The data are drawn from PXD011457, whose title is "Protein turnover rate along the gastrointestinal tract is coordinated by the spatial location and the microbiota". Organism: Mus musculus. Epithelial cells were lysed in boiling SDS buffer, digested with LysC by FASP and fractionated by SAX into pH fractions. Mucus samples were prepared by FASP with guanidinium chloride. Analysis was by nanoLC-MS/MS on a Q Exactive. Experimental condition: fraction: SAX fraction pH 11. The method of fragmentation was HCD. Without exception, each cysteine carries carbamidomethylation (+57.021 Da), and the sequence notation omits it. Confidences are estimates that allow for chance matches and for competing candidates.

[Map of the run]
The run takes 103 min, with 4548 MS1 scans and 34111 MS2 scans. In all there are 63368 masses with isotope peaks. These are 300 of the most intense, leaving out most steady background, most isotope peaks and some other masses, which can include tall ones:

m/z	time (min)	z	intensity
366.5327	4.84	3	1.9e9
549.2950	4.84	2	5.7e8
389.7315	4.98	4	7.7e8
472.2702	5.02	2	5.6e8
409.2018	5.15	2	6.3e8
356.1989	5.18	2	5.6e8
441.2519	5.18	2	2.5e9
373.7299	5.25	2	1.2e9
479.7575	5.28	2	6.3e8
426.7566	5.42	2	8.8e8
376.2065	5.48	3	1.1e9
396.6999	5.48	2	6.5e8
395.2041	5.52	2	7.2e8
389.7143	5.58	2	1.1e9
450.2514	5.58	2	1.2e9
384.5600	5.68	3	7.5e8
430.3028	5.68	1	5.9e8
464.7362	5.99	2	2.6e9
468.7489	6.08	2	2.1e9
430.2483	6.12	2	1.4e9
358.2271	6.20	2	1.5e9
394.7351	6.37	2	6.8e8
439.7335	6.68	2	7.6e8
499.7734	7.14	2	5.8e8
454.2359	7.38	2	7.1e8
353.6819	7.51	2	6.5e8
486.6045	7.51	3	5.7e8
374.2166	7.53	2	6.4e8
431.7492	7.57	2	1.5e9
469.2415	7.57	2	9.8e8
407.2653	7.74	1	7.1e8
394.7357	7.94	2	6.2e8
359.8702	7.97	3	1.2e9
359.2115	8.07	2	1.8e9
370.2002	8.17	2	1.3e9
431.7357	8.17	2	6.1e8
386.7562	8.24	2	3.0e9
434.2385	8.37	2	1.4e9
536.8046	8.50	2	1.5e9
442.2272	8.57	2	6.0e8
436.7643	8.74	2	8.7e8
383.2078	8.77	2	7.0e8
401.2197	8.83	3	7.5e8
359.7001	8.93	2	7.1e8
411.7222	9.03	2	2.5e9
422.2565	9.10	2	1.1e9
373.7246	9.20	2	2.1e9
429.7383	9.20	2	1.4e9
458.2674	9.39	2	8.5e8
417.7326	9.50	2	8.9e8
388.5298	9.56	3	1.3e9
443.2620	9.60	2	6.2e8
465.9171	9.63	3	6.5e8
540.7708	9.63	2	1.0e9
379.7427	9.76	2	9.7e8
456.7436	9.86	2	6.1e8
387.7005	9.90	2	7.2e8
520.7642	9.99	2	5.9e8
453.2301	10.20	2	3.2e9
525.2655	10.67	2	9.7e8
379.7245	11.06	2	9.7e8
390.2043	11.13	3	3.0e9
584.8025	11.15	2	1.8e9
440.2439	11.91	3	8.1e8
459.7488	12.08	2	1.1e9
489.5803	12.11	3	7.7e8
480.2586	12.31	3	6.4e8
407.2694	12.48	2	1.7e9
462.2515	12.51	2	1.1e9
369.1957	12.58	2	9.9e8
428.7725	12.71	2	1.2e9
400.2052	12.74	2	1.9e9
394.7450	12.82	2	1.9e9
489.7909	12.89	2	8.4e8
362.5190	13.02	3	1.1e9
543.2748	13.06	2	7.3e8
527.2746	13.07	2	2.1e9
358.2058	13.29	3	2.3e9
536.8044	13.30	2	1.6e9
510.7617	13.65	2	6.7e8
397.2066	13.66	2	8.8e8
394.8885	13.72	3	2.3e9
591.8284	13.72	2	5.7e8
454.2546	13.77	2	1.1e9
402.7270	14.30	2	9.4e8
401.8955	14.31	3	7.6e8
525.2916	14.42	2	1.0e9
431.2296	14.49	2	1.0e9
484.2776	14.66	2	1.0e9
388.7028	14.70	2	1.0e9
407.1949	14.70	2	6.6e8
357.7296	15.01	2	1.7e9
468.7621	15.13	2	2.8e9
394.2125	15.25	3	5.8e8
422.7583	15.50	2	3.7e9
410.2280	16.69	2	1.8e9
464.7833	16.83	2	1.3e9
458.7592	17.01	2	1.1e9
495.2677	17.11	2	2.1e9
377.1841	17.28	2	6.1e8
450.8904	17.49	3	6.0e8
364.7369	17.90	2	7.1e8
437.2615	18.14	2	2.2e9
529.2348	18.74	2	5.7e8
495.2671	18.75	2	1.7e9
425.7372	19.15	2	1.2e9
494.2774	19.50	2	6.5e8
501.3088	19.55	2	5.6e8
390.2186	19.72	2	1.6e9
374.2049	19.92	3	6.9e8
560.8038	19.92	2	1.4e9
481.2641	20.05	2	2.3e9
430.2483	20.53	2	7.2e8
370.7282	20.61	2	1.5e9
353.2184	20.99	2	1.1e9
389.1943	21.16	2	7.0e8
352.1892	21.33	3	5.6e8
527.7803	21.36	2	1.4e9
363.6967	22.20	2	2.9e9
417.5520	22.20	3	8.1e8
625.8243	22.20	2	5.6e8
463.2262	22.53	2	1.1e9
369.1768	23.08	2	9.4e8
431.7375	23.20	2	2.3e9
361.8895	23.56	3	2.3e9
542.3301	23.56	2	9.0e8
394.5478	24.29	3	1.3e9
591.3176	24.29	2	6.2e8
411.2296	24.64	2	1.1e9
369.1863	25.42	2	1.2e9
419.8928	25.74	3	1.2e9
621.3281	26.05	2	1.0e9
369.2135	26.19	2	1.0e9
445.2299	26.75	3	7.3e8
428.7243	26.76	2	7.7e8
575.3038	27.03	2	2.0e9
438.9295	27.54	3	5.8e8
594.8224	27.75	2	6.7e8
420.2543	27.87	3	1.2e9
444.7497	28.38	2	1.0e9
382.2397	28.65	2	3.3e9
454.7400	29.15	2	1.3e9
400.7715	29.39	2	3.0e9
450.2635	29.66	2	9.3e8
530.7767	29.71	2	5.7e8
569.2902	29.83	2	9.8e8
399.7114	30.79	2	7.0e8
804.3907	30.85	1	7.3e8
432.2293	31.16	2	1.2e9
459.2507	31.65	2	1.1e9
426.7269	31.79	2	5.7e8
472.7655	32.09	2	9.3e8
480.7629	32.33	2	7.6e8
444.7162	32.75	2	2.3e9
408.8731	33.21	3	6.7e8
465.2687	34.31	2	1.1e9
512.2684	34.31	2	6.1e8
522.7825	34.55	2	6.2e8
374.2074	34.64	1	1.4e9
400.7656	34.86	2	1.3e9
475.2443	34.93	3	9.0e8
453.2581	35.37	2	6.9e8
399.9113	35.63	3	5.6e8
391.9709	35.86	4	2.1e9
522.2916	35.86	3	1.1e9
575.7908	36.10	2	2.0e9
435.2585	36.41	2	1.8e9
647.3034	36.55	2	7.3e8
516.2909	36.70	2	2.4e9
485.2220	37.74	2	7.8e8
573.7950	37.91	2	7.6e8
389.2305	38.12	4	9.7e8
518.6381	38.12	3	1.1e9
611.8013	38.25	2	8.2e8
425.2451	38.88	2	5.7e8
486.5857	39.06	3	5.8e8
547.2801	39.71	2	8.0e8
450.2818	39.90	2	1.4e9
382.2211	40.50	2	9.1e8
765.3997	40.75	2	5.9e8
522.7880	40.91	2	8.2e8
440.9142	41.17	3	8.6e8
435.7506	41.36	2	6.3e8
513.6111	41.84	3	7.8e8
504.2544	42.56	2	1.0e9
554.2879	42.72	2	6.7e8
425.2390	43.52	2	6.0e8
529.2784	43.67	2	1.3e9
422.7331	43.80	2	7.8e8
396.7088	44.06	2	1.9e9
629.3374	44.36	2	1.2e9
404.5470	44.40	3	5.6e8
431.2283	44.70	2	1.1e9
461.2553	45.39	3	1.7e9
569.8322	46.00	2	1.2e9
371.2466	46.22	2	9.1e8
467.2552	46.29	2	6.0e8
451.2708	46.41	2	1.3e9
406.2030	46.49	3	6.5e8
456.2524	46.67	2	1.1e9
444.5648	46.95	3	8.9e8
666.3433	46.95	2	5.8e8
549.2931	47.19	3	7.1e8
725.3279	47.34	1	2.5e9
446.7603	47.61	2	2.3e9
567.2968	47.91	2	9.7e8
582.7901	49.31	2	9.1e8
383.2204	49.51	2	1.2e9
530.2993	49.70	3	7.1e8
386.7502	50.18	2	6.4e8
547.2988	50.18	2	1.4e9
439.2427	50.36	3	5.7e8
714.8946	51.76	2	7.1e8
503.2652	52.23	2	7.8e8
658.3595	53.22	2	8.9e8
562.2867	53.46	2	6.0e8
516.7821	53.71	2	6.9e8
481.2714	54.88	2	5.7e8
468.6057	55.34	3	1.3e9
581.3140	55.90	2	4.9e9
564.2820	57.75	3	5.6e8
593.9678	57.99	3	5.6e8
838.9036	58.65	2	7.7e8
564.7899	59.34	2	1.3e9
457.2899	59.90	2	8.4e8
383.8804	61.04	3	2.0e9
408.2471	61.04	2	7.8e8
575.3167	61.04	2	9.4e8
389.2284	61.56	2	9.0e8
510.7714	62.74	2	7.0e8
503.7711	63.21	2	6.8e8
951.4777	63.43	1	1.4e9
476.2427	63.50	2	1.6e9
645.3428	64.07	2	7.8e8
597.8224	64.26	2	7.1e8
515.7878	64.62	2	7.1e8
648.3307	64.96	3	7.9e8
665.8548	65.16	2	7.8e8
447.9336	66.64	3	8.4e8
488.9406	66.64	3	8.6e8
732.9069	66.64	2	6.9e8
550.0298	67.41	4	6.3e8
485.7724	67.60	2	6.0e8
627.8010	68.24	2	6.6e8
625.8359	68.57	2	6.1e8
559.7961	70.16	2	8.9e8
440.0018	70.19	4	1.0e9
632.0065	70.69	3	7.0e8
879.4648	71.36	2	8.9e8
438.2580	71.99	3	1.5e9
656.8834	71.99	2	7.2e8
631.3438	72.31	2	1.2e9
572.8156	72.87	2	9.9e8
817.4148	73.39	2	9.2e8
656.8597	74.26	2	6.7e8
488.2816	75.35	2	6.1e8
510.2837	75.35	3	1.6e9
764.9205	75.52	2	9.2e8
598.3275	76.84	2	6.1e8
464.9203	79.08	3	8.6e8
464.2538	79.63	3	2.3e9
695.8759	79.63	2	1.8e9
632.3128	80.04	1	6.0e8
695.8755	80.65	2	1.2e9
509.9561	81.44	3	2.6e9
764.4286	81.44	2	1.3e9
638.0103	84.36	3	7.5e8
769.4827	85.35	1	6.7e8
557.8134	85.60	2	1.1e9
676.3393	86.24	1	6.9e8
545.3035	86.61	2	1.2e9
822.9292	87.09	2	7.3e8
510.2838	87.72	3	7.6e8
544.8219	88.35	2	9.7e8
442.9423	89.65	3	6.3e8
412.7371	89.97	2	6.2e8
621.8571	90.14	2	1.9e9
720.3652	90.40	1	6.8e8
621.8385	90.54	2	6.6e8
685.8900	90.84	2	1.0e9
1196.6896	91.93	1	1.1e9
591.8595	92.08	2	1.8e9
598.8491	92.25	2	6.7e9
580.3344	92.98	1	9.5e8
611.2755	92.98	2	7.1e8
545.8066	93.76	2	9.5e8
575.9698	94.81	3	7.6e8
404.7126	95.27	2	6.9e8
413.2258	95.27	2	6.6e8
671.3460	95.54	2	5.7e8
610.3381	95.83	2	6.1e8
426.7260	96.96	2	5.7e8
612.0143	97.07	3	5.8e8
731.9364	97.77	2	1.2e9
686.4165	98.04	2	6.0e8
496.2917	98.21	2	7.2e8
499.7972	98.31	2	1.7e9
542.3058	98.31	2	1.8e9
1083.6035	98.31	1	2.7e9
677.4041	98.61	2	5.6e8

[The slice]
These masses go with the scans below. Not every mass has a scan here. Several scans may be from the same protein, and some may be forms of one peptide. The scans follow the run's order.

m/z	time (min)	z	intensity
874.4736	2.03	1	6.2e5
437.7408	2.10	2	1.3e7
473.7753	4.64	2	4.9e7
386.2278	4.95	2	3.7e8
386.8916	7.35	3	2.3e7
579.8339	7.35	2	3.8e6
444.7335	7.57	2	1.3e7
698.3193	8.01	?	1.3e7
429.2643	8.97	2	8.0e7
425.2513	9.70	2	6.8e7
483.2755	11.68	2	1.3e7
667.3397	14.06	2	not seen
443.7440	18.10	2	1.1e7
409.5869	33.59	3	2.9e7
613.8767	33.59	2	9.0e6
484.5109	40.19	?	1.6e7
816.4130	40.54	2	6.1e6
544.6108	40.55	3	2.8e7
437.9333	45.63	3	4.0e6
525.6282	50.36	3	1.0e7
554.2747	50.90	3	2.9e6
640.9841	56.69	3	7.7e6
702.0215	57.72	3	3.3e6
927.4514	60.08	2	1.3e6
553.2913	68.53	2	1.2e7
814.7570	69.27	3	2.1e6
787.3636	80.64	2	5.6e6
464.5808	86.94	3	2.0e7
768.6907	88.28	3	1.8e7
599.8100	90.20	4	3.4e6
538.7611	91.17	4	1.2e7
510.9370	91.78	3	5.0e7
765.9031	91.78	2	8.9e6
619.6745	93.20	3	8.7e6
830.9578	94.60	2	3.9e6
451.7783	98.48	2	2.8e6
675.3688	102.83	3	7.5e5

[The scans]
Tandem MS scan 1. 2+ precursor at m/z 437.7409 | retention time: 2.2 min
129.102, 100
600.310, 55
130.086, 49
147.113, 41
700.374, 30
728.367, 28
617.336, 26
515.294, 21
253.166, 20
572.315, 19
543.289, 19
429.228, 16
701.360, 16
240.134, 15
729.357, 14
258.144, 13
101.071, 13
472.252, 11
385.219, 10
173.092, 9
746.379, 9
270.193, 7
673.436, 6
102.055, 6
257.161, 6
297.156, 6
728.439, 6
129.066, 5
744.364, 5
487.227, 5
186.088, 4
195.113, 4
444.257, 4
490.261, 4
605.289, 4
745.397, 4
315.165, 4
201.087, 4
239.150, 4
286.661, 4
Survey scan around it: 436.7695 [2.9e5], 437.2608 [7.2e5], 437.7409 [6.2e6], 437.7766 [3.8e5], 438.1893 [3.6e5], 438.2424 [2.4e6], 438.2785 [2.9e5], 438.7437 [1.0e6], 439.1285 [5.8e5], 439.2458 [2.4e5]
Fragment ions: y1+ +K 147.113, y5+ 490.261, y6+ +D 605.289, b2+ +IR 270.193, b3+ +D 385.219, b4+ +S 472.252, b5+ +A 543.289, b6+ +G 600.310, b7+ +Q 728.367, y1-H2O+ 129.102, y1-NH3+ 130.086, y2-H2O+ 257.161, y2-NH3+ 258.144, y3-NH3+ 315.165, y7-NH3+ 744.364, b2-NH3+ 253.166, a4+ 444.257, a5+ 515.294, a6+ 572.315, a7+ 700.374, parent-NH3++ 429.228, internal AG 129.066, internal GQ 186.088, imm(Q) 101.071
Proposed peptide: IRDSAGQK (firm)

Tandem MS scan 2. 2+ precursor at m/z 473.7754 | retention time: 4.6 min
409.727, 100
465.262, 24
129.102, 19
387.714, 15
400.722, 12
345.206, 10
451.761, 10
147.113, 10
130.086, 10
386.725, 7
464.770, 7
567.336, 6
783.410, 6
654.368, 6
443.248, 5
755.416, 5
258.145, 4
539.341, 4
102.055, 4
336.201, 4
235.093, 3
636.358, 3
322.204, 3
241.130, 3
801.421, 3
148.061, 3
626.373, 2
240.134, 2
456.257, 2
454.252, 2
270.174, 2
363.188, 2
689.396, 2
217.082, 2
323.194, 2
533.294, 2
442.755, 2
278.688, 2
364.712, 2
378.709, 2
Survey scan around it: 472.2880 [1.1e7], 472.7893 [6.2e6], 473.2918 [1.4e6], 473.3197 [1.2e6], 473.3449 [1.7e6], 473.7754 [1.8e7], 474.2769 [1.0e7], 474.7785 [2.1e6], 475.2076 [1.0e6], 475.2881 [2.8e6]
Fragment ions: y1+ +K 147.113, y3+ +SE 363.188, y5+ +GL 533.294, y6+ +R 689.396, b6++ 336.201, b7++ +E 400.722, y1-H2O+ 129.102, y1-NH3+ 130.086, y2-H2O+ 258.145, b2-NH3+ 241.130, b4-NH3+ 454.252, b5-NH3+ 567.336, b6-NH3+ 654.368, b7-NH3+ 783.410, parent-H2O++ 464.770, parent-NH3++ 465.262, imm(E) 102.055
Proposed peptide: TRRGLSEK (firm)

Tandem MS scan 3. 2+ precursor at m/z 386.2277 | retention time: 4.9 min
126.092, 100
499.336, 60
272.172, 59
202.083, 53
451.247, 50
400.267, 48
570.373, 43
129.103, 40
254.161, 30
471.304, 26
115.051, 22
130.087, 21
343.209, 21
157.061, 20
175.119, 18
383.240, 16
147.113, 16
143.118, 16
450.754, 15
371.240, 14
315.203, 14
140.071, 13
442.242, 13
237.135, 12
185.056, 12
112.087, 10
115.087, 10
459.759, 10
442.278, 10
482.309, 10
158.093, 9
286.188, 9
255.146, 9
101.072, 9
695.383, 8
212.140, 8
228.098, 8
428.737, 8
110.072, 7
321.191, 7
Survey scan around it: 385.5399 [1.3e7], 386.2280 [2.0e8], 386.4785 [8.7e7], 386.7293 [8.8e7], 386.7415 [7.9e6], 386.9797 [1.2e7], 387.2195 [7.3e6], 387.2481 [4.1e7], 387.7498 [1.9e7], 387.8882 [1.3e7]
Fragment ions: y1+ +K 147.113, y4+ +PRV 499.336, y5+ +A 570.373, b2+ +SN 202.083, y1-H2O+ 129.103, y1-NH3+ 130.087, y4-NH3+ 482.309, b2-NH3+ 185.056, imm(R-NH3) 112.087
Proposed peptide: SNAPRVK (firm)

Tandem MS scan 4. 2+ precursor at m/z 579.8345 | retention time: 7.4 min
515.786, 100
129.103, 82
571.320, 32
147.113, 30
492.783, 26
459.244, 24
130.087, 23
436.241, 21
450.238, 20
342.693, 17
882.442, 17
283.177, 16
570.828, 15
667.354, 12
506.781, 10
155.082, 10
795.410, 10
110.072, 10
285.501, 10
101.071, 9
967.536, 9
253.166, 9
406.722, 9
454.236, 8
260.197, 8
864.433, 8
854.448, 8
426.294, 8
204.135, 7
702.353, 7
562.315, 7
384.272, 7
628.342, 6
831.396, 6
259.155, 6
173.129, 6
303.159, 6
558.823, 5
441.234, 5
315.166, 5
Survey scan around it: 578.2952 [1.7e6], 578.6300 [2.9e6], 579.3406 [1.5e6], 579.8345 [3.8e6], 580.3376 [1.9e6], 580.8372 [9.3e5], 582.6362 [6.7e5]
Fragment ions: y1+ +K 147.113, y2+ +L 260.197, b3+ +LRR 426.294, b5++ +EE 342.693, b6++ +Q 406.722, b7++ +S 450.238, b8++ +L 506.781, y1-H2O+ 129.103, y1-NH3+ 130.087, b2-NH3+ 253.166, b5-NH3+ 667.354, b6-NH3+ 795.410, b7-NH3+ 882.442, b7-H2O++ 441.234, parent-H2O++ 570.828, parent-NH3++ 571.320, imm(Q) 101.071
Proposed peptide: LRREEQSLK (firm)

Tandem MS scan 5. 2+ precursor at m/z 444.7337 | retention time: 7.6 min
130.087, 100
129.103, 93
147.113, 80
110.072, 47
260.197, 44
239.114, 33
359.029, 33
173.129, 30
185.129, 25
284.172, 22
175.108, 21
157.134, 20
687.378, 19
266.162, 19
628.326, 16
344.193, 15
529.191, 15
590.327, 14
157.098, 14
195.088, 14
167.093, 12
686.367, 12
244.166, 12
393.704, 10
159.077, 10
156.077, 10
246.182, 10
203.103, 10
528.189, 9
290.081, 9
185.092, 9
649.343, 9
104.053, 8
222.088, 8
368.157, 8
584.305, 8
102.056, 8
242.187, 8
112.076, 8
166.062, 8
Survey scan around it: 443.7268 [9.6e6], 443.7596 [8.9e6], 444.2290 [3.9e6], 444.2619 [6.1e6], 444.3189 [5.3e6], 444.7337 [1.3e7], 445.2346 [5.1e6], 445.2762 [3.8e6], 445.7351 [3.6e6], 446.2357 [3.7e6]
Fragment ions: y1+ +K 147.113, y2+ +H 284.172, y6+ 686.367, b2+ +TT 203.103, y1-H2O+ 129.103, y1-NH3+ 130.087, y2-H2O+ 266.162, b2-H2O+ 185.092, a2+ 175.108, imm(M) 104.053, imm(H) 110.072
Proposed peptide: TTGTMIHK (good)

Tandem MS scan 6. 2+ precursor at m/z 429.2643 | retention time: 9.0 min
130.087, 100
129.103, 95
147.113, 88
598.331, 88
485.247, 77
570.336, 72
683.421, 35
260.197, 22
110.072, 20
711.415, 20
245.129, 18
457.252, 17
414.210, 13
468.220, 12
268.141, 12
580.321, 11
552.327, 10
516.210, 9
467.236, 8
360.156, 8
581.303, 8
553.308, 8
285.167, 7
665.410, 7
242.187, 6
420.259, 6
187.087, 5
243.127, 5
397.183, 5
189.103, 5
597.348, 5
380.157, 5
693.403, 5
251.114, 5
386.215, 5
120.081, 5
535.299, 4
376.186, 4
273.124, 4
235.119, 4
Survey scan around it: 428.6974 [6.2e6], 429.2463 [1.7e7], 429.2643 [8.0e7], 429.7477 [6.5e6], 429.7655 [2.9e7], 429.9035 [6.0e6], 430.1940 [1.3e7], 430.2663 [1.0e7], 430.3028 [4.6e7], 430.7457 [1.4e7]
Fragment ions: y1+ +K 147.113, y2+ +L 260.197, b2+ +QR 285.167, b3+ +E 414.210, b4+ +A 485.247, b4++ 243.127, b5+ +I 598.331, b6+ +L 711.415, y1-H2O+ 129.103, y1-NH3+ 130.087, y2-H2O+ 242.187, b2-NH3+ 268.141, b3-NH3+ 397.183, b4-H2O+ 467.236, b4-NH3+ 468.220, b5-H2O+ 580.321, b5-NH3+ 581.303, b6-H2O+ 693.403, a3+ 386.215, a4+ 457.252, a5+ 570.336, a6+ 683.421, parent-H2O++ 420.259
Proposed peptide: QREAILK (firm)

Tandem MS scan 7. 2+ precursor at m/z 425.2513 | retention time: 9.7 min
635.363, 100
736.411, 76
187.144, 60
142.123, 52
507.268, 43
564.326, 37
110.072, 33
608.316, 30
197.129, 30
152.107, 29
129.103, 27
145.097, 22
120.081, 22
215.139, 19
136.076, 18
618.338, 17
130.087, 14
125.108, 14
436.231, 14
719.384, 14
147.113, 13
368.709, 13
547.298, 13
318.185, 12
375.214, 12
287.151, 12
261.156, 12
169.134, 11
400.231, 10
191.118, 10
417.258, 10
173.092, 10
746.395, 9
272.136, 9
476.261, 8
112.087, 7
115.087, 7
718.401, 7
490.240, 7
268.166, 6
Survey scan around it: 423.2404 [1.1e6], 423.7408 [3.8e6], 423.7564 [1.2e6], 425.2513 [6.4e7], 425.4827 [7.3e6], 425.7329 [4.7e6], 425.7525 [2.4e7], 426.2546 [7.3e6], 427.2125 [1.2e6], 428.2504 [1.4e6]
Fragment ions: y1+ +K 147.113, y2+ +N 261.156, y3+ +R 417.258, y4+ +F 564.326, y5+ +A 635.363, y5++ 318.185, y6+ +T 736.411, y6++ 368.709, b2+ +LT 215.139, y1-H2O+ 129.103, y1-NH3+ 130.087, y3-NH3+ 400.231, y4-NH3+ 547.298, y5-NH3+ 618.338, y6-H2O+ 718.401, y6-NH3+ 719.384, b2-H2O+ 197.129, b3-H2O+ 268.166, a2+ 187.144, internal TA-CO 145.097, internal TA 173.092, internal AFR 375.214, internal TAFR 476.261, imm(R-NH3) 112.087, imm(F) 120.081
Proposed peptide: LTAFRNK (firm)

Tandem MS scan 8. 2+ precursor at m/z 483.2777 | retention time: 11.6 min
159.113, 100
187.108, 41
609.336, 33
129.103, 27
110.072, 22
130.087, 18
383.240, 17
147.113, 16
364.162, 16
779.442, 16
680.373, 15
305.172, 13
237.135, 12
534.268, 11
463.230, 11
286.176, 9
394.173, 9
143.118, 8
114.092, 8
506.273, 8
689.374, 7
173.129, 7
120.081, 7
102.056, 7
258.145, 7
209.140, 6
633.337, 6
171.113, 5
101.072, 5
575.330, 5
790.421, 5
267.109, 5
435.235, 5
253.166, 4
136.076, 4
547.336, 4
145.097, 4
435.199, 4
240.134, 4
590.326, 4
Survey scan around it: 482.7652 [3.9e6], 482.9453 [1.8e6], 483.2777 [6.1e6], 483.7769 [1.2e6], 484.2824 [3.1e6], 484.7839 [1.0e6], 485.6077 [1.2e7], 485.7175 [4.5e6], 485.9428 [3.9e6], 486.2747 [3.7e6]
Fragment ions: y1+ +K 147.113, y3+ +HV 383.240, y5+ +PE 609.336, y5++ 305.172, y6+ +A 680.373, y7+ +V 779.442, b2+ +SV 187.108, b3+ +V 286.176, y1-H2O+ 129.103, y1-NH3+ 130.087, a2+ 159.113, internal VA-CO 143.118, internal VA 171.113, internal HV-CO 209.140, internal HV 237.135, internal EH 267.109, internal PEH 364.162, internal APEH 435.199, internal PEHV 463.230, imm(E) 102.056, imm(H) 110.072
Proposed peptide: SVVAPEHVK (good)

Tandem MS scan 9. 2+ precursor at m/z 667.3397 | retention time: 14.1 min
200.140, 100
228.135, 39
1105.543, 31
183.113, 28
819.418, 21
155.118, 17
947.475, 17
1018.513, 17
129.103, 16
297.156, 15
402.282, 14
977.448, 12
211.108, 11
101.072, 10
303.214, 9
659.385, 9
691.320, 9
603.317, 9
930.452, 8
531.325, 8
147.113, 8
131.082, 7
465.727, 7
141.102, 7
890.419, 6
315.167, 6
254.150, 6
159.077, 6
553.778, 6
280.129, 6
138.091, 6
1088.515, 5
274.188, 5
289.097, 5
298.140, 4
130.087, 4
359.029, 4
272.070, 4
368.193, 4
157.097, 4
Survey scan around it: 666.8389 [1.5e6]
Fragment ions: -
Proposed peptide: no peptide assigned
Several fragments fit a peptide of similar m/z: NLSAQCQEVRK (2+), giving y1+ 147.113, b2+ 228.135, y2+ 303.214, b3+ 315.167, y3+ 402.282, y4+ 531.325, y5+ 659.385, y6+ 819.418, y7+ 947.475, y8+ 1018.513, y9+ 1105.543

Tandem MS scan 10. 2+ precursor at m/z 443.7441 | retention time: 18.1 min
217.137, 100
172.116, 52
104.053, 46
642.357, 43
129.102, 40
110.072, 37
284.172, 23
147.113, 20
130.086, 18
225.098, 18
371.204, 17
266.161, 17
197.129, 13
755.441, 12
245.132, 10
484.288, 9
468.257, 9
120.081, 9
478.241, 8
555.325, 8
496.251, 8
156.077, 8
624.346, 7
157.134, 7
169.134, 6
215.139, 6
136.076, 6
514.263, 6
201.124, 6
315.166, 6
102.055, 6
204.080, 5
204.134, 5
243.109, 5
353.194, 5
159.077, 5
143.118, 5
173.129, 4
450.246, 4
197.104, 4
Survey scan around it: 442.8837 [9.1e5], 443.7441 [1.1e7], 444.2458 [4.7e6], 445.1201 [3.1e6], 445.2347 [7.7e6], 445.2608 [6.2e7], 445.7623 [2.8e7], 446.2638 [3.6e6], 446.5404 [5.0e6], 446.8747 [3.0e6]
Fragment ions: y1+ +K 147.113, y2+ +H 284.172, y3+ +S 371.204, y4+ +L 484.288, y5+ +A 555.325, y6+ +S 642.357, y7+ +L 755.441, b2+ +ML 245.132, y1-H2O+ 129.102, y1-NH3+ 130.086, y2-H2O+ 266.161, y3-H2O+ 353.194, y6-H2O+ 624.346, a2+ 217.137, internal SA 159.077, internal LS-CO 173.129, internal SH-CO 197.104, internal LS 201.124, internal SH 225.098, imm(M) 104.053, imm(H) 110.072
Proposed peptide: MLSALSHK (firm)

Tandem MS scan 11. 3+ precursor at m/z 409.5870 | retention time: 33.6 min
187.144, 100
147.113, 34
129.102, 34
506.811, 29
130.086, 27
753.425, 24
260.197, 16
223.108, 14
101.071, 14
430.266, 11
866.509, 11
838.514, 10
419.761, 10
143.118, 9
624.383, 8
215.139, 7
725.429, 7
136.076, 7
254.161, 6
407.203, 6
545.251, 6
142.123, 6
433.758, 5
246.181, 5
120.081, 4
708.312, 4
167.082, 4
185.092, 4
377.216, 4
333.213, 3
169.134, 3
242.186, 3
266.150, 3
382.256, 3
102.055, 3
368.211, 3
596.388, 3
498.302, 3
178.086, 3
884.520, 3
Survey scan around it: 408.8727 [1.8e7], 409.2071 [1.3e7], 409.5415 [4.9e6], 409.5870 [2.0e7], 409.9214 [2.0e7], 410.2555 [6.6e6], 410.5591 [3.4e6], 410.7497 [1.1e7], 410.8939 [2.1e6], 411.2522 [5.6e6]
Fragment ions: y1+ +K 147.113, y2+ +L 260.197, y8++ 506.811, b2+ +TL 215.139, b5+ +PRK 596.388, b7+ +IE 838.514, b7++ 419.761, y1-H2O+ 129.102, y1-NH3+ 130.086, y2-H2O+ 242.186, y8-NH3++ 498.302, a2+ 187.144, internal PR 254.161, internal PRK 382.256, internal PRKIE 624.383, internal PRKIEE 753.425, imm(E) 102.055
Proposed peptide: TLPRKIEELK (firm)

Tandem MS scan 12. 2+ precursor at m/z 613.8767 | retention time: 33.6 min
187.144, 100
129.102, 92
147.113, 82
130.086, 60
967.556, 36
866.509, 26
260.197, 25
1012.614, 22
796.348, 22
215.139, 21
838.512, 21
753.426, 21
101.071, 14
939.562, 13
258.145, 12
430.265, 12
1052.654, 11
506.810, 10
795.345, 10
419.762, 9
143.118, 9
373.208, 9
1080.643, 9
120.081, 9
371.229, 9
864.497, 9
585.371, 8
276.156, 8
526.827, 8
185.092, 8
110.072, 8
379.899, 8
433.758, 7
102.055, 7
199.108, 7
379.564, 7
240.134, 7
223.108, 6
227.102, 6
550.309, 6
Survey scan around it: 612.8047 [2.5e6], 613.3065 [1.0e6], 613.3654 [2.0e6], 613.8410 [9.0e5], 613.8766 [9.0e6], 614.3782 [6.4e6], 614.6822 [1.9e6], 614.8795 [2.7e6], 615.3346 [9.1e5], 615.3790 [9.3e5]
Same neutral mass as scan 11, at another charge and at about the same time. Recurring here: scan 11's b2+, b7+, b7++, y1+, y2+ and y8++.
Fragment ions: y1+ +K 147.113, y2+ +L 260.197, y8+ 1012.614, y8++ 506.810, b2+ +TL 215.139, b7+ 838.512, b7++ 419.762, b8+ +E 967.556, b9+ +L 1080.643, y1-H2O+ 129.102, y1-NH3+ 130.086, y3-H2O+ 371.229, a2+ 187.144, a8+ 939.562, internal PRKIEE 753.426, imm(E) 102.055
Proposed peptide: TLPRKIEELK (good)

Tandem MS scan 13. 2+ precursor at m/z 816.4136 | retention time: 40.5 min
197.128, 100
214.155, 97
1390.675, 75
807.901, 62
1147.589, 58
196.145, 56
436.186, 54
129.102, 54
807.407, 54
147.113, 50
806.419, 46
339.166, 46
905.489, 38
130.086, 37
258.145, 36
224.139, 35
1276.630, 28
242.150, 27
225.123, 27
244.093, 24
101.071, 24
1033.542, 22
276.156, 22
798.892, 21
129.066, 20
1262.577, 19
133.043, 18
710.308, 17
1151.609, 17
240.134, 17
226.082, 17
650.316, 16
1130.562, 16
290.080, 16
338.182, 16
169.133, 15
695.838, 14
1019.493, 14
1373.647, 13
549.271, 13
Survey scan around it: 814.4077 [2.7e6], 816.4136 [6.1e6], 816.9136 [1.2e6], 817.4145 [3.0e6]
Fragment ions: y1+ +K 147.113, y2+ +E 276.156, y3+ +C 436.186, y4+ +L 549.271, y5+ +T 650.316, y6+ +R 806.419, y7+ +V 905.489, y8+ +Q 1033.542, y9+ +N 1147.589, y10+ +E 1276.630, y11+ +N 1390.675, y11++ 695.838, b2+ +QL 242.150, y1-H2O+ 129.102, y1-NH3+ 130.086, y2-H2O+ 258.145, y9-NH3+ 1130.562, y11-NH3+ 1373.647, b2-H2O+ 224.139, b2-NH3+ 225.123, b3-H2O+ 338.182, b3-NH3+ 339.166, b6-NH3+ 710.308, a1+ 101.071, a2+ 214.155, parent-H2O++ 807.407, parent-NH3++ 807.901, internal NE-H2O 226.082, internal NE 244.093, internal CE 290.080, imm(C(cam)) 133.043
Proposed peptide: QLNENQVRTLCEK (firm)

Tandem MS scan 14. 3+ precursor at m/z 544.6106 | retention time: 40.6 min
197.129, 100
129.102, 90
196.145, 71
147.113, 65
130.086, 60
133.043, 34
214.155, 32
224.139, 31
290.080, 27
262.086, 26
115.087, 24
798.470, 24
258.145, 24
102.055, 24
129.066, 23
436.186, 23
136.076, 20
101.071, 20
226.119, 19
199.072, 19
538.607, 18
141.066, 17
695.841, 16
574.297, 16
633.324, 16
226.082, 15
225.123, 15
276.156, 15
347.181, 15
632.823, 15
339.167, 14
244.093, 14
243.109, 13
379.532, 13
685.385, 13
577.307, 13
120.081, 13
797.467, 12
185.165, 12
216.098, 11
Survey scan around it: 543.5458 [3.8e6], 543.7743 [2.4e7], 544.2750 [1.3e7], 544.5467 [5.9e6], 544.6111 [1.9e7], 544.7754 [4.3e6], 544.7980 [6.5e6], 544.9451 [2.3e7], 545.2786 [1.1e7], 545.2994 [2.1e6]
Same neutral mass as scan 13, in a different charge state and at about the same time. Shared peaks include that scan's y1+, y2+, y3+ and y11++.
Fragment ions: y1+ +K 147.113, y2+ +E 276.156, y3+ +C 436.186, y9++ 574.297, y11++ +NE 695.841, y1-H2O+ 129.102, y1-NH3+ 130.086, y2-H2O+ 258.145, b2-H2O+ 224.139, b2-NH3+ 225.123, b3-NH3+ 339.167, a1+ 101.071, a2+ 214.155, parent-H2O+++ 538.607, imm(E) 102.055, imm(C(cam)) 133.043
Proposed peptide: QLNENQVRTLCEK (good)

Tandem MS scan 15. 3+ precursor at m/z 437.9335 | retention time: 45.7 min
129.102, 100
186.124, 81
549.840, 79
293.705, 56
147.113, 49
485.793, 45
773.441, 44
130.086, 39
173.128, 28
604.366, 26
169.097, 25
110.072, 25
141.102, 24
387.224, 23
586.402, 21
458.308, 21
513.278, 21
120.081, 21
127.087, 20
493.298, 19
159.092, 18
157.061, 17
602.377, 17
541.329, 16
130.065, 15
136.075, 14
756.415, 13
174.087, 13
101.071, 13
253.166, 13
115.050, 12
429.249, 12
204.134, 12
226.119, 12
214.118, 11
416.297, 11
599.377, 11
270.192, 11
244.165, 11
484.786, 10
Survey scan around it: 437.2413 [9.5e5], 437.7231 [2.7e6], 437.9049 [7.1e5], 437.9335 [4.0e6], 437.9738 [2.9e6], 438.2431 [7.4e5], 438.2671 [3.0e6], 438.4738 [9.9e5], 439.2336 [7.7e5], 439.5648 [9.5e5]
Fragment ions: y1+ +K 147.113, y2+ +G 204.134, y5+ +LRI 586.402, y5++ 293.705, y8++ +QRD 493.298, y9++ +L 549.840, y10++ +V 599.377, b2+ +NV 214.118, y1-H2O+ 129.102, y1-NH3+ 130.086, y8-NH3++ 484.786, y9-NH3++ 541.329, a2+ 186.124, internal LQRD 513.278, imm(Q) 101.071
Proposed peptide: NVLQRDLRIGK (firm)

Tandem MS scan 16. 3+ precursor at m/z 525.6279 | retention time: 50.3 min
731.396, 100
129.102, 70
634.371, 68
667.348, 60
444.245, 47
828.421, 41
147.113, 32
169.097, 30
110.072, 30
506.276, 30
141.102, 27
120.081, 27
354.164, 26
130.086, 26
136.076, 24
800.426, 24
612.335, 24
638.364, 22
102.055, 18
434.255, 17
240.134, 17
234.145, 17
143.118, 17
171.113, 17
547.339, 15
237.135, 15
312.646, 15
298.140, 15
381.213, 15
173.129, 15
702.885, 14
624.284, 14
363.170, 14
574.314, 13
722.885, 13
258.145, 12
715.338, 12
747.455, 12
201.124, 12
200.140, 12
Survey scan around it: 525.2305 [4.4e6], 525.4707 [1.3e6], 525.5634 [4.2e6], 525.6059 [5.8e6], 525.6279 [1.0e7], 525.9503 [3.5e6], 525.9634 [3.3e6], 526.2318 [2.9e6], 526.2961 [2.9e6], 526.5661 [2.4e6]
Fragment ions: y1+ +K 147.113, y3+ +MR 434.255, y4+ +L 547.339, y5+ +S 634.371, y6+ +I 747.455, y11++ 638.364, y12++ +E 702.885, y13++ +G 731.396, b2+ +IG 171.113, b8+ 828.421, y1-H2O+ 129.102, y1-NH3+ 130.086, y13-NH3++ 722.885, a2+ 143.118, a8+ 800.426, imm(E) 102.055
Proposed peptide: IGEERATAISLMRK (firm)

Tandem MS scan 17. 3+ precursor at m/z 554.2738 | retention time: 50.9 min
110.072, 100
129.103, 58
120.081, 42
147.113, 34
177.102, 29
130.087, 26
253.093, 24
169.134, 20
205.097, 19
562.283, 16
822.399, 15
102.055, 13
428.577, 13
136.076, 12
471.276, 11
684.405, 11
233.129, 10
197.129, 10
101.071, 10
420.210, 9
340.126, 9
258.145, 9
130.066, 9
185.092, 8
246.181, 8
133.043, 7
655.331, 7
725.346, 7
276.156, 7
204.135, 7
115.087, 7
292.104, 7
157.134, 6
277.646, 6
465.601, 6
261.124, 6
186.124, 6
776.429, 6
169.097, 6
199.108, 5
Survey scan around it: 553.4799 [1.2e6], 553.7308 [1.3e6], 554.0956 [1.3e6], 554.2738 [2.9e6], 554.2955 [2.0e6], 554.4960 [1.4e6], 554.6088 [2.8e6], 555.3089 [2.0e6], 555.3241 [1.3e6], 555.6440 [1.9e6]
Fragment ions: y1+ +K 147.113, y2+ +E 276.156, y4+ +SG 420.210, y6+ +AA 562.283, y7+ +Y 725.346, y8+ +P 822.399, b2+ +TP 199.108, b6+ 655.331, y1-H2O+ 129.103, y1-NH3+ 130.087, y2-H2O+ 258.145, imm(E) 102.055, imm(Y) 136.076
Proposed peptide: TPGRGWPSPYAASGEK (firm)

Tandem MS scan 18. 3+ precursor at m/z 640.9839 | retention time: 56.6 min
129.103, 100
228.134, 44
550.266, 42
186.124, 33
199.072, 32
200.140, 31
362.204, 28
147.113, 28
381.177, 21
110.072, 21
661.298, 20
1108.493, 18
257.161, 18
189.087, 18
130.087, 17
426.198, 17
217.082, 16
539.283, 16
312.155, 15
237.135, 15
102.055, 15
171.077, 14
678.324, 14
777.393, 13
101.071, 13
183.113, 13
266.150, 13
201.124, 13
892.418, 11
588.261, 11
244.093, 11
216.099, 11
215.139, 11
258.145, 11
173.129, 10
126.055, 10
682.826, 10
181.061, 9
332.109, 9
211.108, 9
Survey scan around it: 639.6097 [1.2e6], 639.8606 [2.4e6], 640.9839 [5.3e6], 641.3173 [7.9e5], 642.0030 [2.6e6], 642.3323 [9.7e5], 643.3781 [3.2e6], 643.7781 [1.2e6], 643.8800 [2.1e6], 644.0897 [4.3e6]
Fragment ions: y1+ +K 147.113, y3+ +SQ 362.204, y5+ +GM 550.266, y6+ +Q 678.324, y7+ +V 777.393, y8+ +D 892.418, y10+ +SE 1108.493, y13++ +AGK 682.826, b2+ +ES 217.082, y1-H2O+ 129.103, y1-NH3+ 130.087, y2-H2O+ 257.161, y2-NH3+ 258.145, y6-NH3+ 661.298, b2-H2O+ 199.072, b3-H2O+ 312.155, b4-H2O+ 426.198, b5-H2O+ 539.283, a1+ 102.055, a2+ 189.087, internal SL-CO 173.129, internal SL-H2O 183.113, internal GK 186.124, internal LN-CO 200.140, internal SL 201.124, internal SQ 216.099, internal LN 228.134, internal SED 332.109, imm(Q) 101.071
Proposed peptide: ESLNIAGKSEDVQGMSQK (firm)

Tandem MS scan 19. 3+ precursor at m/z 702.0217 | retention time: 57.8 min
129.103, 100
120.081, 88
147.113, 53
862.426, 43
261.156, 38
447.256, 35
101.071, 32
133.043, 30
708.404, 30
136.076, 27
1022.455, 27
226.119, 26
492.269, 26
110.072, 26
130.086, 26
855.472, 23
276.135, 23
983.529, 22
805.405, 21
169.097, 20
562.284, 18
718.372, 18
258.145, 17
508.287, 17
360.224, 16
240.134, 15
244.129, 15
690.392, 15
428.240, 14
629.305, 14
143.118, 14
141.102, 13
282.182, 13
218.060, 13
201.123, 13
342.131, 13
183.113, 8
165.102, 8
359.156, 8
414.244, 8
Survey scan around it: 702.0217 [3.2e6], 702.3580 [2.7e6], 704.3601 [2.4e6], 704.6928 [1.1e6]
Fragment ions: y1+ +K 147.113, y2+ +N 261.156, y3+ +V 360.224, y4+ +S 447.256, y5+ +D 562.284, y7+ +GV 718.372, y8+ +S 805.405, y9+ +G 862.426, y10+ +C 1022.455, b4+ 508.287, b6+ +TV 708.404, b7+ +F 855.472, b7++ 428.240, b8+ +Q 983.529, b8++ 492.269, y1-H2O+ 129.103, y1-NH3+ 130.086, y2-NH3+ 244.129, b6-H2O+ 690.392, internal TV-H2O 183.113, internal TV 201.123, internal CG 218.060, internal FQ 276.135, internal SGVD 359.156, imm(Q) 101.071, imm(H) 110.072, imm(F) 120.081, imm(C(cam)) 133.043
Proposed peptide: KIEHTVFQVCGSGVDSVNK (firm)

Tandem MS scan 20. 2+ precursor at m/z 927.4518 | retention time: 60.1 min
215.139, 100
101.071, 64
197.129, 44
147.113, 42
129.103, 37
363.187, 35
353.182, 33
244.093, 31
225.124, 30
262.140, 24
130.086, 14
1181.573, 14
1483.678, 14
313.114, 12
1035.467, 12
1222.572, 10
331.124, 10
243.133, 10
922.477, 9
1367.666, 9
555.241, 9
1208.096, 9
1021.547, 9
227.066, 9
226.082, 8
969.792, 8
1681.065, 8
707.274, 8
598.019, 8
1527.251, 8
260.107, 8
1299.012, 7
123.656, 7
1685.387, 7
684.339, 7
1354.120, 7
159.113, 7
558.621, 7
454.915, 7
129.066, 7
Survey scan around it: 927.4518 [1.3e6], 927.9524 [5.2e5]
Fragment ions: y1+ +K 147.113, y2+ +D 262.140, y3+ +T 363.187, y7+ 922.477, y8+ +V 1021.547, y9+ +C 1181.573, y11+ +SV 1367.666, y11++ 684.339, b2+ +EI 243.133, y1-H2O+ 129.103, y1-NH3+ 130.086, b2-H2O+ 225.124, b3-H2O+ 353.182, b5-H2O+ 555.241, a2+ 215.139, internal QD 244.093, internal VC 260.107, internal QDS-H2O 313.114, internal QDS 331.124, imm(Q) 101.071
Proposed peptide: EIQDSVCVQRFQTDK via the M+1 peak (firm)

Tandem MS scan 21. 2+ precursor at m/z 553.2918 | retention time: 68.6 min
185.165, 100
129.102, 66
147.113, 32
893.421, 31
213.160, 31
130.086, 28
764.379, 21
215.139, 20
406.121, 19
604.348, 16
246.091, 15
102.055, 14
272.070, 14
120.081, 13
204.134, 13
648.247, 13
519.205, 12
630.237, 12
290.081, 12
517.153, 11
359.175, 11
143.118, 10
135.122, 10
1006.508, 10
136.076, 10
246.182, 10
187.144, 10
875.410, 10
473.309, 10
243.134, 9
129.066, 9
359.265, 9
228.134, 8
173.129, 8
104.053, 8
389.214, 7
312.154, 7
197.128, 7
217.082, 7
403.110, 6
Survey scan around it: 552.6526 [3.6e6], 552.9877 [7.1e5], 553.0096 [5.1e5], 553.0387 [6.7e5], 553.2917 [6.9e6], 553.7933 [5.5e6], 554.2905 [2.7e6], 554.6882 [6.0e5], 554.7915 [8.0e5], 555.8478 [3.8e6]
Fragment ions: y1+ +K 147.113, y2+ +V 246.182, y3+ +L 359.265, y4+ +N 473.309, y5+ +M 604.348, y6+ +C 764.379, y7+ +E 893.421, y8+ +L 1006.508, b2+ +VL 213.160, y1-H2O+ 129.102, y1-NH3+ 130.086, y7-H2O+ 875.410, a2+ 185.165, internal LE-CO 215.139, internal NL 228.134, internal LE 243.134, internal MN 246.091, internal EC-H2O 272.070, internal EC 290.081, internal MNL 359.175, internal CMN 406.121, internal CMNL 519.205, imm(E) 102.055, imm(M) 104.053
Proposed peptide: VLECMNLVK (firm)

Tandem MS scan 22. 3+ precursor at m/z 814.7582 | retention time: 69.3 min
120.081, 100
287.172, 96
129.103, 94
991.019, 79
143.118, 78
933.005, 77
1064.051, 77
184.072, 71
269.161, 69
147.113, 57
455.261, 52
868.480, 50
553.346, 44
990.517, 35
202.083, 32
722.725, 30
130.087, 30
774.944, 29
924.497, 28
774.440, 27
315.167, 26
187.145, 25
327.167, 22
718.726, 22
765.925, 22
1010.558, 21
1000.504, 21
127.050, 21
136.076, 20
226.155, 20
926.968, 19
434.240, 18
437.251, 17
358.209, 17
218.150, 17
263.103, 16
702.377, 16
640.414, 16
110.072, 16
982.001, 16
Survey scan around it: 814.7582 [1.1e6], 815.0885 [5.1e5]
Fragment ions: y1+ +K 147.113, y4+ +PGG 358.209, y5+ +P 455.261, y14++ 774.440, y16++ +ST 868.480, y17++ +E 933.005, y18++ +D 990.517, y19++ +F 1064.051, b3+ +GSG 202.083, b4+ +I 315.167, y1-H2O+ 129.103, y1-NH3+ 130.087, y14-NH3++ 765.925, y17-NH3++ 924.497, y18-NH3++ 982.001, b2-H2O+ 127.050, b3-H2O+ 184.072, a4+ 287.172, internal FD 263.103, imm(F) 120.081, y14++ M+1 774.944, y18++ M+1 991.019
Proposed peptide: GSGIFDESTPVQTRQRLNPPGGK via the M+1 peak (good)

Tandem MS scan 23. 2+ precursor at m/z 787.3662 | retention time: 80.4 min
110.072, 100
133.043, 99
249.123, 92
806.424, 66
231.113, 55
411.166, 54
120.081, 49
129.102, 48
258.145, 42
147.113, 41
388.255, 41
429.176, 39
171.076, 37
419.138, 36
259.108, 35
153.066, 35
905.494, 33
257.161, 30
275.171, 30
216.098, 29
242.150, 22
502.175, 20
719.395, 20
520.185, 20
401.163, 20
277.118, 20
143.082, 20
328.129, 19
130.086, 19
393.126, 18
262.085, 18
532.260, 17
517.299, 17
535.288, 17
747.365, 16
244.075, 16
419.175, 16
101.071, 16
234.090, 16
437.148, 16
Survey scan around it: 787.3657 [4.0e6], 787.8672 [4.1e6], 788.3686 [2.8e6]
Fragment ions: y1+ +K 147.113, y2+ +Q 275.171, y3+ +L 388.255, y4+ +E 517.299, y6+ +TT 719.395, y7+ +S 806.424, y8+ +V 905.494, b2+ +EF 277.118, b3+ +C 437.148, y1-H2O+ 129.102, y1-NH3+ 130.086, y2-H2O+ 257.161, y2-NH3+ 258.145, b2-H2O+ 259.108, b3-H2O+ 419.138, b4-H2O+ 520.185, a2+ 249.123, internal CT-CO 234.090, internal LQ 242.150, internal CT-H2O 244.075, internal CT 262.085, internal CTM 393.126, internal STTE 419.175, imm(Q) 101.071, imm(F) 120.081, imm(C(cam)) 133.043
Proposed peptide: EFCTMVSTTELQK (firm)

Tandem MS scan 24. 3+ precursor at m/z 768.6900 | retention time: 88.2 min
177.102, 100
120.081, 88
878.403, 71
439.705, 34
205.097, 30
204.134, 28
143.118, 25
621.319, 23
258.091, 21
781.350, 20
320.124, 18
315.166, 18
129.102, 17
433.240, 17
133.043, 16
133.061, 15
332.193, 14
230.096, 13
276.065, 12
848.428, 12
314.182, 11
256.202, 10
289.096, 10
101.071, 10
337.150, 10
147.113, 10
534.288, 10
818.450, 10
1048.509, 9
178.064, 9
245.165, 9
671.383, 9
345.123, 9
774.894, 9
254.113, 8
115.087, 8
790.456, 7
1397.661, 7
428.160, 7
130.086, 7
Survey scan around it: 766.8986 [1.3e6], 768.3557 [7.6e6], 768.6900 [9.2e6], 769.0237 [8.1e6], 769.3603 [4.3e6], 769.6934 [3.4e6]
Fragment ions: y1+ +K 147.113, y2+ +G 204.134, y3+ +Q 332.193, y4+ +T 433.240, y5+ +T 534.288, y6+ +S 621.319, y7+ +C 781.350, y8+ +P 878.403, y8++ 439.705, y10+ +GL 1048.509, y15++ 774.894, y16++ +F 848.428, b2+ +GF 205.097, b3+ +D 320.124, y1-H2O+ 129.102, y1-NH3+ 130.086, y3-H2O+ 314.182, y3-NH3+ 315.166, a2+ 177.102, internal PC-CO 230.096, internal PC 258.091, internal DC 276.065, internal CQ 289.096, internal PCS 345.123, imm(Q) 101.071, imm(F) 120.081, imm(C(cam)) 133.043
Proposed peptide: GFDCQFSSRGIGLPCSTTQGK via the M+1 peak (good)

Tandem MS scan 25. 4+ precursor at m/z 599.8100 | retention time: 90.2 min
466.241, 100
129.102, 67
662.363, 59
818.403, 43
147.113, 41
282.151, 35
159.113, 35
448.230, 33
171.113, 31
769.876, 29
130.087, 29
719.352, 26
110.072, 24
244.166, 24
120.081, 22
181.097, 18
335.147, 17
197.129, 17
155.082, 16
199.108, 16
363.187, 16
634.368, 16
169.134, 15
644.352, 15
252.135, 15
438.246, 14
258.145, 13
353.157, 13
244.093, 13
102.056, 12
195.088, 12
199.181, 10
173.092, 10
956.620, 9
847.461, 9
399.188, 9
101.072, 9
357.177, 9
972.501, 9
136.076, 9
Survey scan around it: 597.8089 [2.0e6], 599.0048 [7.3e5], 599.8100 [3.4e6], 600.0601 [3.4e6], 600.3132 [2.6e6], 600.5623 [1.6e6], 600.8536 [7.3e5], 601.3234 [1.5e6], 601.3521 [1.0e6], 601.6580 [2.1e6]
Fragment ions: y1+ +K 147.113, y3+ +SE 363.187, y8+ 847.461, y13++ 719.352, y14++ +T 769.876, y15++ +P 818.403, b2+ +HG 195.088, b4+ +GT 353.157, b5+ +I 466.241, b6++ +P 282.151, b7+ +V 662.363, y1-H2O+ 129.102, y1-NH3+ 130.087, y2-H2O+ 258.145, y3-H2O++ 173.092, b4-H2O+ 335.147, b5-H2O+ 448.230, b7-H2O+ 644.352, a5+ 438.246, a7+ 634.368, internal PV-CO 169.134, internal PT-CO 171.113, internal PT-H2O 181.097, internal PV 197.129, internal PT 199.108, internal QD 244.093, internal PTAE 399.188, imm(Q) 101.072, imm(E) 102.056, imm(H) 110.072, imm(F) 120.081
Proposed peptide: HGGTIPVVPTAEFQDRISGASEK (firm)

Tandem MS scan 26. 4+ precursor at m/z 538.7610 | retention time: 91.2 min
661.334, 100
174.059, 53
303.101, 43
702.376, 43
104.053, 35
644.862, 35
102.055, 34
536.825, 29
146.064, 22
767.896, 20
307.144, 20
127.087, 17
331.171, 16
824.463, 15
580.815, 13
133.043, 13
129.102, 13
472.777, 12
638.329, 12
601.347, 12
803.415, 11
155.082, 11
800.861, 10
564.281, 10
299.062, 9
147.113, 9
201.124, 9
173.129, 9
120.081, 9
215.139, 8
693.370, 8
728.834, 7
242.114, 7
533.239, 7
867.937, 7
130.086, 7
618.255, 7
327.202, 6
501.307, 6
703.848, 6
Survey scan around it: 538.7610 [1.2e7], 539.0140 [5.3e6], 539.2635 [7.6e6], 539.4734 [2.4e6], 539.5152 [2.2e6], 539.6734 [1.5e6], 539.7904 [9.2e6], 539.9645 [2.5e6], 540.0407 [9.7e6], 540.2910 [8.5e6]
Fragment ions: y1+ +K 147.113, y8++ 501.307, y9++ +A 536.825, y10++ +E 601.347, y11++ +S 644.862, y12++ +D 702.376, y13++ +M 767.896, y14++ +A 803.415, y15++ +E 867.937, b2+ +LS 201.124, b6+ 618.255, y1-H2O+ 129.102, y1-NH3+ 130.086, y12-H2O++ 693.370, a2+ 173.129, imm(E) 102.055, imm(M) 104.053, imm(C(cam)) 133.043
Proposed peptide: LSGCEAMDSEALVRCLRGK (firm)

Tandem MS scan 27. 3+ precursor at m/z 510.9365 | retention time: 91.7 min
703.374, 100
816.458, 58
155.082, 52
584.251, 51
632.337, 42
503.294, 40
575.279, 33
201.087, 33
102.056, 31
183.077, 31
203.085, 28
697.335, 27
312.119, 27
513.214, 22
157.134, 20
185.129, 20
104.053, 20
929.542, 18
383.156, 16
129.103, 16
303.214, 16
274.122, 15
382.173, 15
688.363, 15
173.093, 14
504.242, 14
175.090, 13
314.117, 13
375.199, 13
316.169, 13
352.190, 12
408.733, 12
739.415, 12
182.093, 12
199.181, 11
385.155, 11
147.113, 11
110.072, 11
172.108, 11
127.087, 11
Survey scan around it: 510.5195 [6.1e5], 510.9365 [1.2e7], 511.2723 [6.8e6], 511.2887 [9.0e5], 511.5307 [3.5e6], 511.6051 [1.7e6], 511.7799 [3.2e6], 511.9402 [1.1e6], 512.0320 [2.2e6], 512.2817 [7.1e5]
Fragment ions: y1+ +K 147.113, y2+ +R 303.214, y4+ +AE 503.294, y5+ +E 632.337, y6+ +A 703.374, y6++ 352.190, y7+ +L 816.458, y7++ 408.733, y8+ +L 929.542, y1-H2O+ 129.103, b2-H2O+ 182.093, b2-NH3+ 183.077, b3-NH3+ 312.119, b4-H2O+ 382.173, b4-NH3+ 383.156, b5-H2O+ 513.214, b6-H2O+ 584.251, b7-H2O+ 697.335, a2+ 172.108, internal AL-CO 157.134, internal AE-CO 173.093, internal AM-CO 175.090, internal AL 185.129, internal AE 201.087, internal AM 203.085, internal AMA 274.122, internal MAL 316.169, imm(E) 102.056, imm(M) 104.053
Proposed peptide: QAEAMALLAEAERK (firm)

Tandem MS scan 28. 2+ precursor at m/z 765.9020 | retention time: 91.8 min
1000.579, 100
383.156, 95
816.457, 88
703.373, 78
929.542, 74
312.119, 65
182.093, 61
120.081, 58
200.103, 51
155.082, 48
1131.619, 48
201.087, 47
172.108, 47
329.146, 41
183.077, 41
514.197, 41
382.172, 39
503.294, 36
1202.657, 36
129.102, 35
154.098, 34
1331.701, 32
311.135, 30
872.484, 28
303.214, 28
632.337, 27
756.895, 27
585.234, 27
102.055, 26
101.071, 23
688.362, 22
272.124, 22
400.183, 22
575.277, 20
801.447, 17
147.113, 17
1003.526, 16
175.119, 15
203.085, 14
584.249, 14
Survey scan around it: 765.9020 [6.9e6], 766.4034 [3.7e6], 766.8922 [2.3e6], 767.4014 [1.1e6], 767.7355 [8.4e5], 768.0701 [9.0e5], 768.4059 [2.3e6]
The same neutral mass as scan 27, in a different charge state and at about the same time. Recurring here: scan 27's y1+, y2+, y4+, y5+, y6+, y7+ and y8+.
Fragment ions: y1+ +K 147.113, y2+ +R 303.214, y4+ +AE 503.294, y5+ +E 632.337, y6+ +A 703.373, y7+ +L 816.457, y8+ +L 929.542, y9+ +A 1000.579, y10+ +M 1131.619, y11+ +A 1202.657, y12+ +E 1331.701, b2+ +QA 200.103, b3+ +E 329.146, b4+ +A 400.183, y1-H2O+ 129.102, b2-H2O+ 182.093, b2-NH3+ 183.077, b3-H2O+ 311.135, b3-NH3+ 312.119, b4-H2O+ 382.172, b4-NH3+ 383.156, b5-NH3+ 514.197, b6-H2O+ 584.249, b6-NH3+ 585.234, a1+ 101.071, a2+ 172.108, parent-H2O++ 756.895, internal AE 201.087, internal AM 203.085, internal AEA 272.124, imm(E) 102.055
Proposed peptide: QAEAMALLAEAERK (firm)

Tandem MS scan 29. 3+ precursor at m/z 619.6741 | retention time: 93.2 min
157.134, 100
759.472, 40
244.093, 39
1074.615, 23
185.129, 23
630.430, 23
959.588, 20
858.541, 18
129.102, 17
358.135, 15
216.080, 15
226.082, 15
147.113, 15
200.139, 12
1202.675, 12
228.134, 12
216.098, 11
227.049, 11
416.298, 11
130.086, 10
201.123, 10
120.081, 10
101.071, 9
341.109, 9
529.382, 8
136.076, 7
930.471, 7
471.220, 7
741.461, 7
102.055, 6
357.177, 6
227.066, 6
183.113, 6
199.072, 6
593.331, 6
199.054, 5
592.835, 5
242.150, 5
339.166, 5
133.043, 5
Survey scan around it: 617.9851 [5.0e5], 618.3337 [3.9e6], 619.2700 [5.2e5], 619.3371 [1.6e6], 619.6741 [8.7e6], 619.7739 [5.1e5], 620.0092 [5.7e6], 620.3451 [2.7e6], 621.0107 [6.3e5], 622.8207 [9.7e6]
Fragment ions: y1+ +K 147.113, y3+ +RI 416.298, y4+ +I 529.382, y5+ +T 630.430, y6+ +E 759.472, y7+ +V 858.541, y8+ +T 959.588, y9+ +D 1074.615, y10+ +Q 1202.675, b2+ +AL 185.129, y1-H2O+ 129.102, y1-NH3+ 130.086, y3-NH3++ 200.139, y6-H2O+ 741.461, y10-H2O++ 592.835, y10-NH3++ 593.331, a2+ 157.134, internal TV-H2O 183.113, internal TV 201.123, internal NE-CO 216.098, internal NE-H2O 226.082, internal LN 228.134, internal LQ 242.150, internal NE 244.093, internal LNE-H2O 339.166, internal LNE 357.177, internal NEN 358.135, internal LNEN 471.220, imm(Q) 101.071, imm(E) 102.055
Proposed peptide: ALNENLQDTVETIRIK (firm)

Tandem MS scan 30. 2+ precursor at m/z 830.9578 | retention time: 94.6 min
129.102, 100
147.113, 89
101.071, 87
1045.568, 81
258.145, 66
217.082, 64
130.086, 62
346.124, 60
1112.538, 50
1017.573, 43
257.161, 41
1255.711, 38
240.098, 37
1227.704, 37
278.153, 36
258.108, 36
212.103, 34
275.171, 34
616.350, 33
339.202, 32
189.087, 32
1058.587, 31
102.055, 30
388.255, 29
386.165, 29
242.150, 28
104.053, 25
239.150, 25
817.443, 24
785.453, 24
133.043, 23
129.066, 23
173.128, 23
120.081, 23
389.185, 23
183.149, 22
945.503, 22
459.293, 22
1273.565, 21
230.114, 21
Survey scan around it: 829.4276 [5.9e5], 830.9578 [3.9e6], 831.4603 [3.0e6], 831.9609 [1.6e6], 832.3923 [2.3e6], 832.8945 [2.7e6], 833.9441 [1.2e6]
Fragment ions: y1+ +K 147.113, y2+ +M 278.153, y5+ +PLQ 616.350, b2+ +TS 189.087, b7+ 785.453, b9+ +PY 1045.568, b11+ +PL 1255.711, y1-H2O+ 129.102, y1-NH3+ 130.086, y3-NH3+ 389.185, y10-NH3+ 1227.704, a9+ 1017.573, internal PLQ 339.202, imm(Q) 101.071, imm(E) 102.055, imm(M) 104.053
Proposed peptide: TSEVVRLPYPLQMK (good)
Apparently also in the isolation window: SEEMQTVQQEQILQETQALQK (3+), giving b2+ 217.082, y2+ 275.171, b3+ 346.124, y3+ 388.255, y4+ 459.293, y7+ 817.443, y8+ 945.503, y9+ 1058.587

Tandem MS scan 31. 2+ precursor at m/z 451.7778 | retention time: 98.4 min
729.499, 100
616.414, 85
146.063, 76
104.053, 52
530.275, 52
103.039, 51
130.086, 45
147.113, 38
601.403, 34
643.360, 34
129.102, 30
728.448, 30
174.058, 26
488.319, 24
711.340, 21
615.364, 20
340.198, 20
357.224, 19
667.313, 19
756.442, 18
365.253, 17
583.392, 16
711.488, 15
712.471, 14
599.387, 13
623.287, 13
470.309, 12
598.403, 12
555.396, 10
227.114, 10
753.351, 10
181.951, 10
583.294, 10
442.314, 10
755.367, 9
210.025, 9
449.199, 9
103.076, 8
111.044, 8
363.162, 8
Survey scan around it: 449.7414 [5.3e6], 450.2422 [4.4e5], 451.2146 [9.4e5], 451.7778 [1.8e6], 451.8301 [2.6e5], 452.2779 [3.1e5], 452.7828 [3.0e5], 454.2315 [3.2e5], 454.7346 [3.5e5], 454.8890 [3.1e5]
Fragment ions: y1+ +K 147.113, y5+ 616.414, y6+ +L 729.499, y6++ 365.253, b1+ +(+42.01)-M 174.058, b4+ +LSR 530.275, b5+ +L 643.360, b6+ +L 756.442, y1-H2O+ 129.102, y1-NH3+ 130.086, y5-H2O+ 598.403, y5-NH3+ 599.387, y6-H2O+ 711.488, y6-NH3+ 712.471, a1+ 146.063, a5+ 615.364, a6+ 728.448, internal LSR 357.224, internal LSRL 470.309, imm(M) 104.053
Proposed peptide: (+42.01)-MLSRLLK (firm)

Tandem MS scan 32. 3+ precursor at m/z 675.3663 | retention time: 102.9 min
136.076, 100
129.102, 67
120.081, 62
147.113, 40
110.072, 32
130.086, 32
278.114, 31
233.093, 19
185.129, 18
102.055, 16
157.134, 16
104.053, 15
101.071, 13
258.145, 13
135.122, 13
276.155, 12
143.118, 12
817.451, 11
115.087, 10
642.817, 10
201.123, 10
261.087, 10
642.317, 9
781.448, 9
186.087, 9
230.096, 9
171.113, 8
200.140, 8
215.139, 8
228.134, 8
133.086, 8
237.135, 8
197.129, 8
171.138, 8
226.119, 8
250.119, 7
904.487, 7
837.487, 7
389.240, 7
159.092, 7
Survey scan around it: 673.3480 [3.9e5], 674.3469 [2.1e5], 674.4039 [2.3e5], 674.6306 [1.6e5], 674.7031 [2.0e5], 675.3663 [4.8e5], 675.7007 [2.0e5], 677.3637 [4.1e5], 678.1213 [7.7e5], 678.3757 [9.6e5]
Fragment ions: y1+ +K 147.113, y2+ +E 276.155, y3+ +I 389.240, y15++ 817.451, b2+ +YN 278.114, y1-H2O+ 129.102, y1-NH3+ 130.086, y2-H2O+ 258.145, b2-NH3+ 261.087, a2+ 250.119, imm(E) 102.055, imm(Y) 136.076
Proposed peptide: YNLGLDLRTAAYVNAIEK (good)

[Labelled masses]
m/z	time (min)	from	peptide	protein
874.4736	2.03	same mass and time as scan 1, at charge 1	IRDSAGQK	Pgd
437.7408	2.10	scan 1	IRDSAGQK	Pgd
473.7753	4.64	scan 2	TRRGLSEK	Ociad2
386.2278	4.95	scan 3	SNAPRVK	Glud1
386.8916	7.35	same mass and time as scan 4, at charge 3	LRREEQSLK	Parp14
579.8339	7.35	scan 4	LRREEQSLK	Parp14
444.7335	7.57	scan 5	TTGTMIHK	Parp4
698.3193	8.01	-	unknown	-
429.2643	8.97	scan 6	QREAILK	Atad1
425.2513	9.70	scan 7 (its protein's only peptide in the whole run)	LTAFRNK	Ndufb1 (rests on one peptide)
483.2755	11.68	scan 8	SVVAPEHVK	Supt5h
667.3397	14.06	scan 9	unknown	-
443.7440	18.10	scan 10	MLSALSHK	Parp14
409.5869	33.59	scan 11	TLPRKIEELK	Ces2g
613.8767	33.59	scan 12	TLPRKIEELK	Ces2g
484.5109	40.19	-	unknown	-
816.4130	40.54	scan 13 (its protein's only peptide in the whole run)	QLNENQVRTLCEK	Ppp2cb (rests on one peptide)
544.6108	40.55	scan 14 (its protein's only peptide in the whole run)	QLNENQVRTLCEK	Ppp2cb (rests on one peptide)
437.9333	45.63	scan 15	NVLQRDLRIGK	Rasa2
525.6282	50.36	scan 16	IGEERATAISLMRK	Supt5h
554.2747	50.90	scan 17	TPGRGWPSPYAASGEK	Akap1
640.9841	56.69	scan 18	ESLNIAGKSEDVQGMSQK	Parp14
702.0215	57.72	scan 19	KIEHTVFQVCGSGVDSVNK	Parp14
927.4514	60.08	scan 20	EIQDSVCVQRFQTDK via the M+1 peak	Parp14
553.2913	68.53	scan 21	VLECMNLVK	Parp14
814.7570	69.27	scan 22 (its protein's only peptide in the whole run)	GSGIFDESTPVQTRQRLNPPGGK via the M+1 peak	Jpt2 (rests on one peptide)
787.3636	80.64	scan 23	EFCTMVSTTELQK	Parp4
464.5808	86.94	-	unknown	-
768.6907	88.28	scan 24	GFDCQFSSRGIGLPCSTTQGK via the M+1 peak	Man2a1
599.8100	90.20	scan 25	HGGTIPVVPTAEFQDRISGASEK	Glud1
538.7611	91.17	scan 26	LSGCEAMDSEALVRCLRGK	Ces2g
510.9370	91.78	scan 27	QAEAMALLAEAERK	Napa
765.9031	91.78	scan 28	QAEAMALLAEAERK	Napa
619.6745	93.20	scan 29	ALNENLQDTVETIRIK	Parp4
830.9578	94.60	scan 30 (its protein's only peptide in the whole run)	TSEVVRLPYPLQMK	Emc7 (rests on one peptide)
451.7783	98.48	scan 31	(+42.01)-MLSRLLK	Bloc1s1
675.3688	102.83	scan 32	YNLGLDLRTAAYVNAIEK	Glud1

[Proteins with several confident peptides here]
- Scans 3, 25 and 32: 3 peptides of Glutamate dehydrogenase 1, mitochondrial (Glud1, P26443). These scans cover residues 391-397, 481-503 and 528-545 of its 558 residues.
- Scans 4, 10, 18, 19, 20 and 21: 6 peptides of Protein mono-ADP-ribosyltransferase PARP14 (Parp14, Q2EMV9). These scans cover residues 429-446, 458-466, 590-597, 721-744 and 1439-1457 of its 1817 residues.
- Scans 5, 23 and 29: 3 peptides of Protein mono-ADP-ribosyltransferase PARP4 (Parp4, E9PYK3). These scans cover residues 753-768 and 1099-1119 of its 1969 residues.
- Scans 8 and 16: 2 peptides of Transcription elongation factor SPT5 (Supt5h, O55201). These scans cover residues 184-197 and 212-220 of its 1082 residues.
- Scans 11, 12 and 26: 2 peptides of Carboxylic ester hydrolase (Ces2g, E9PV38). These scans cover residues 278-296 and 542-551 of its 560 residues.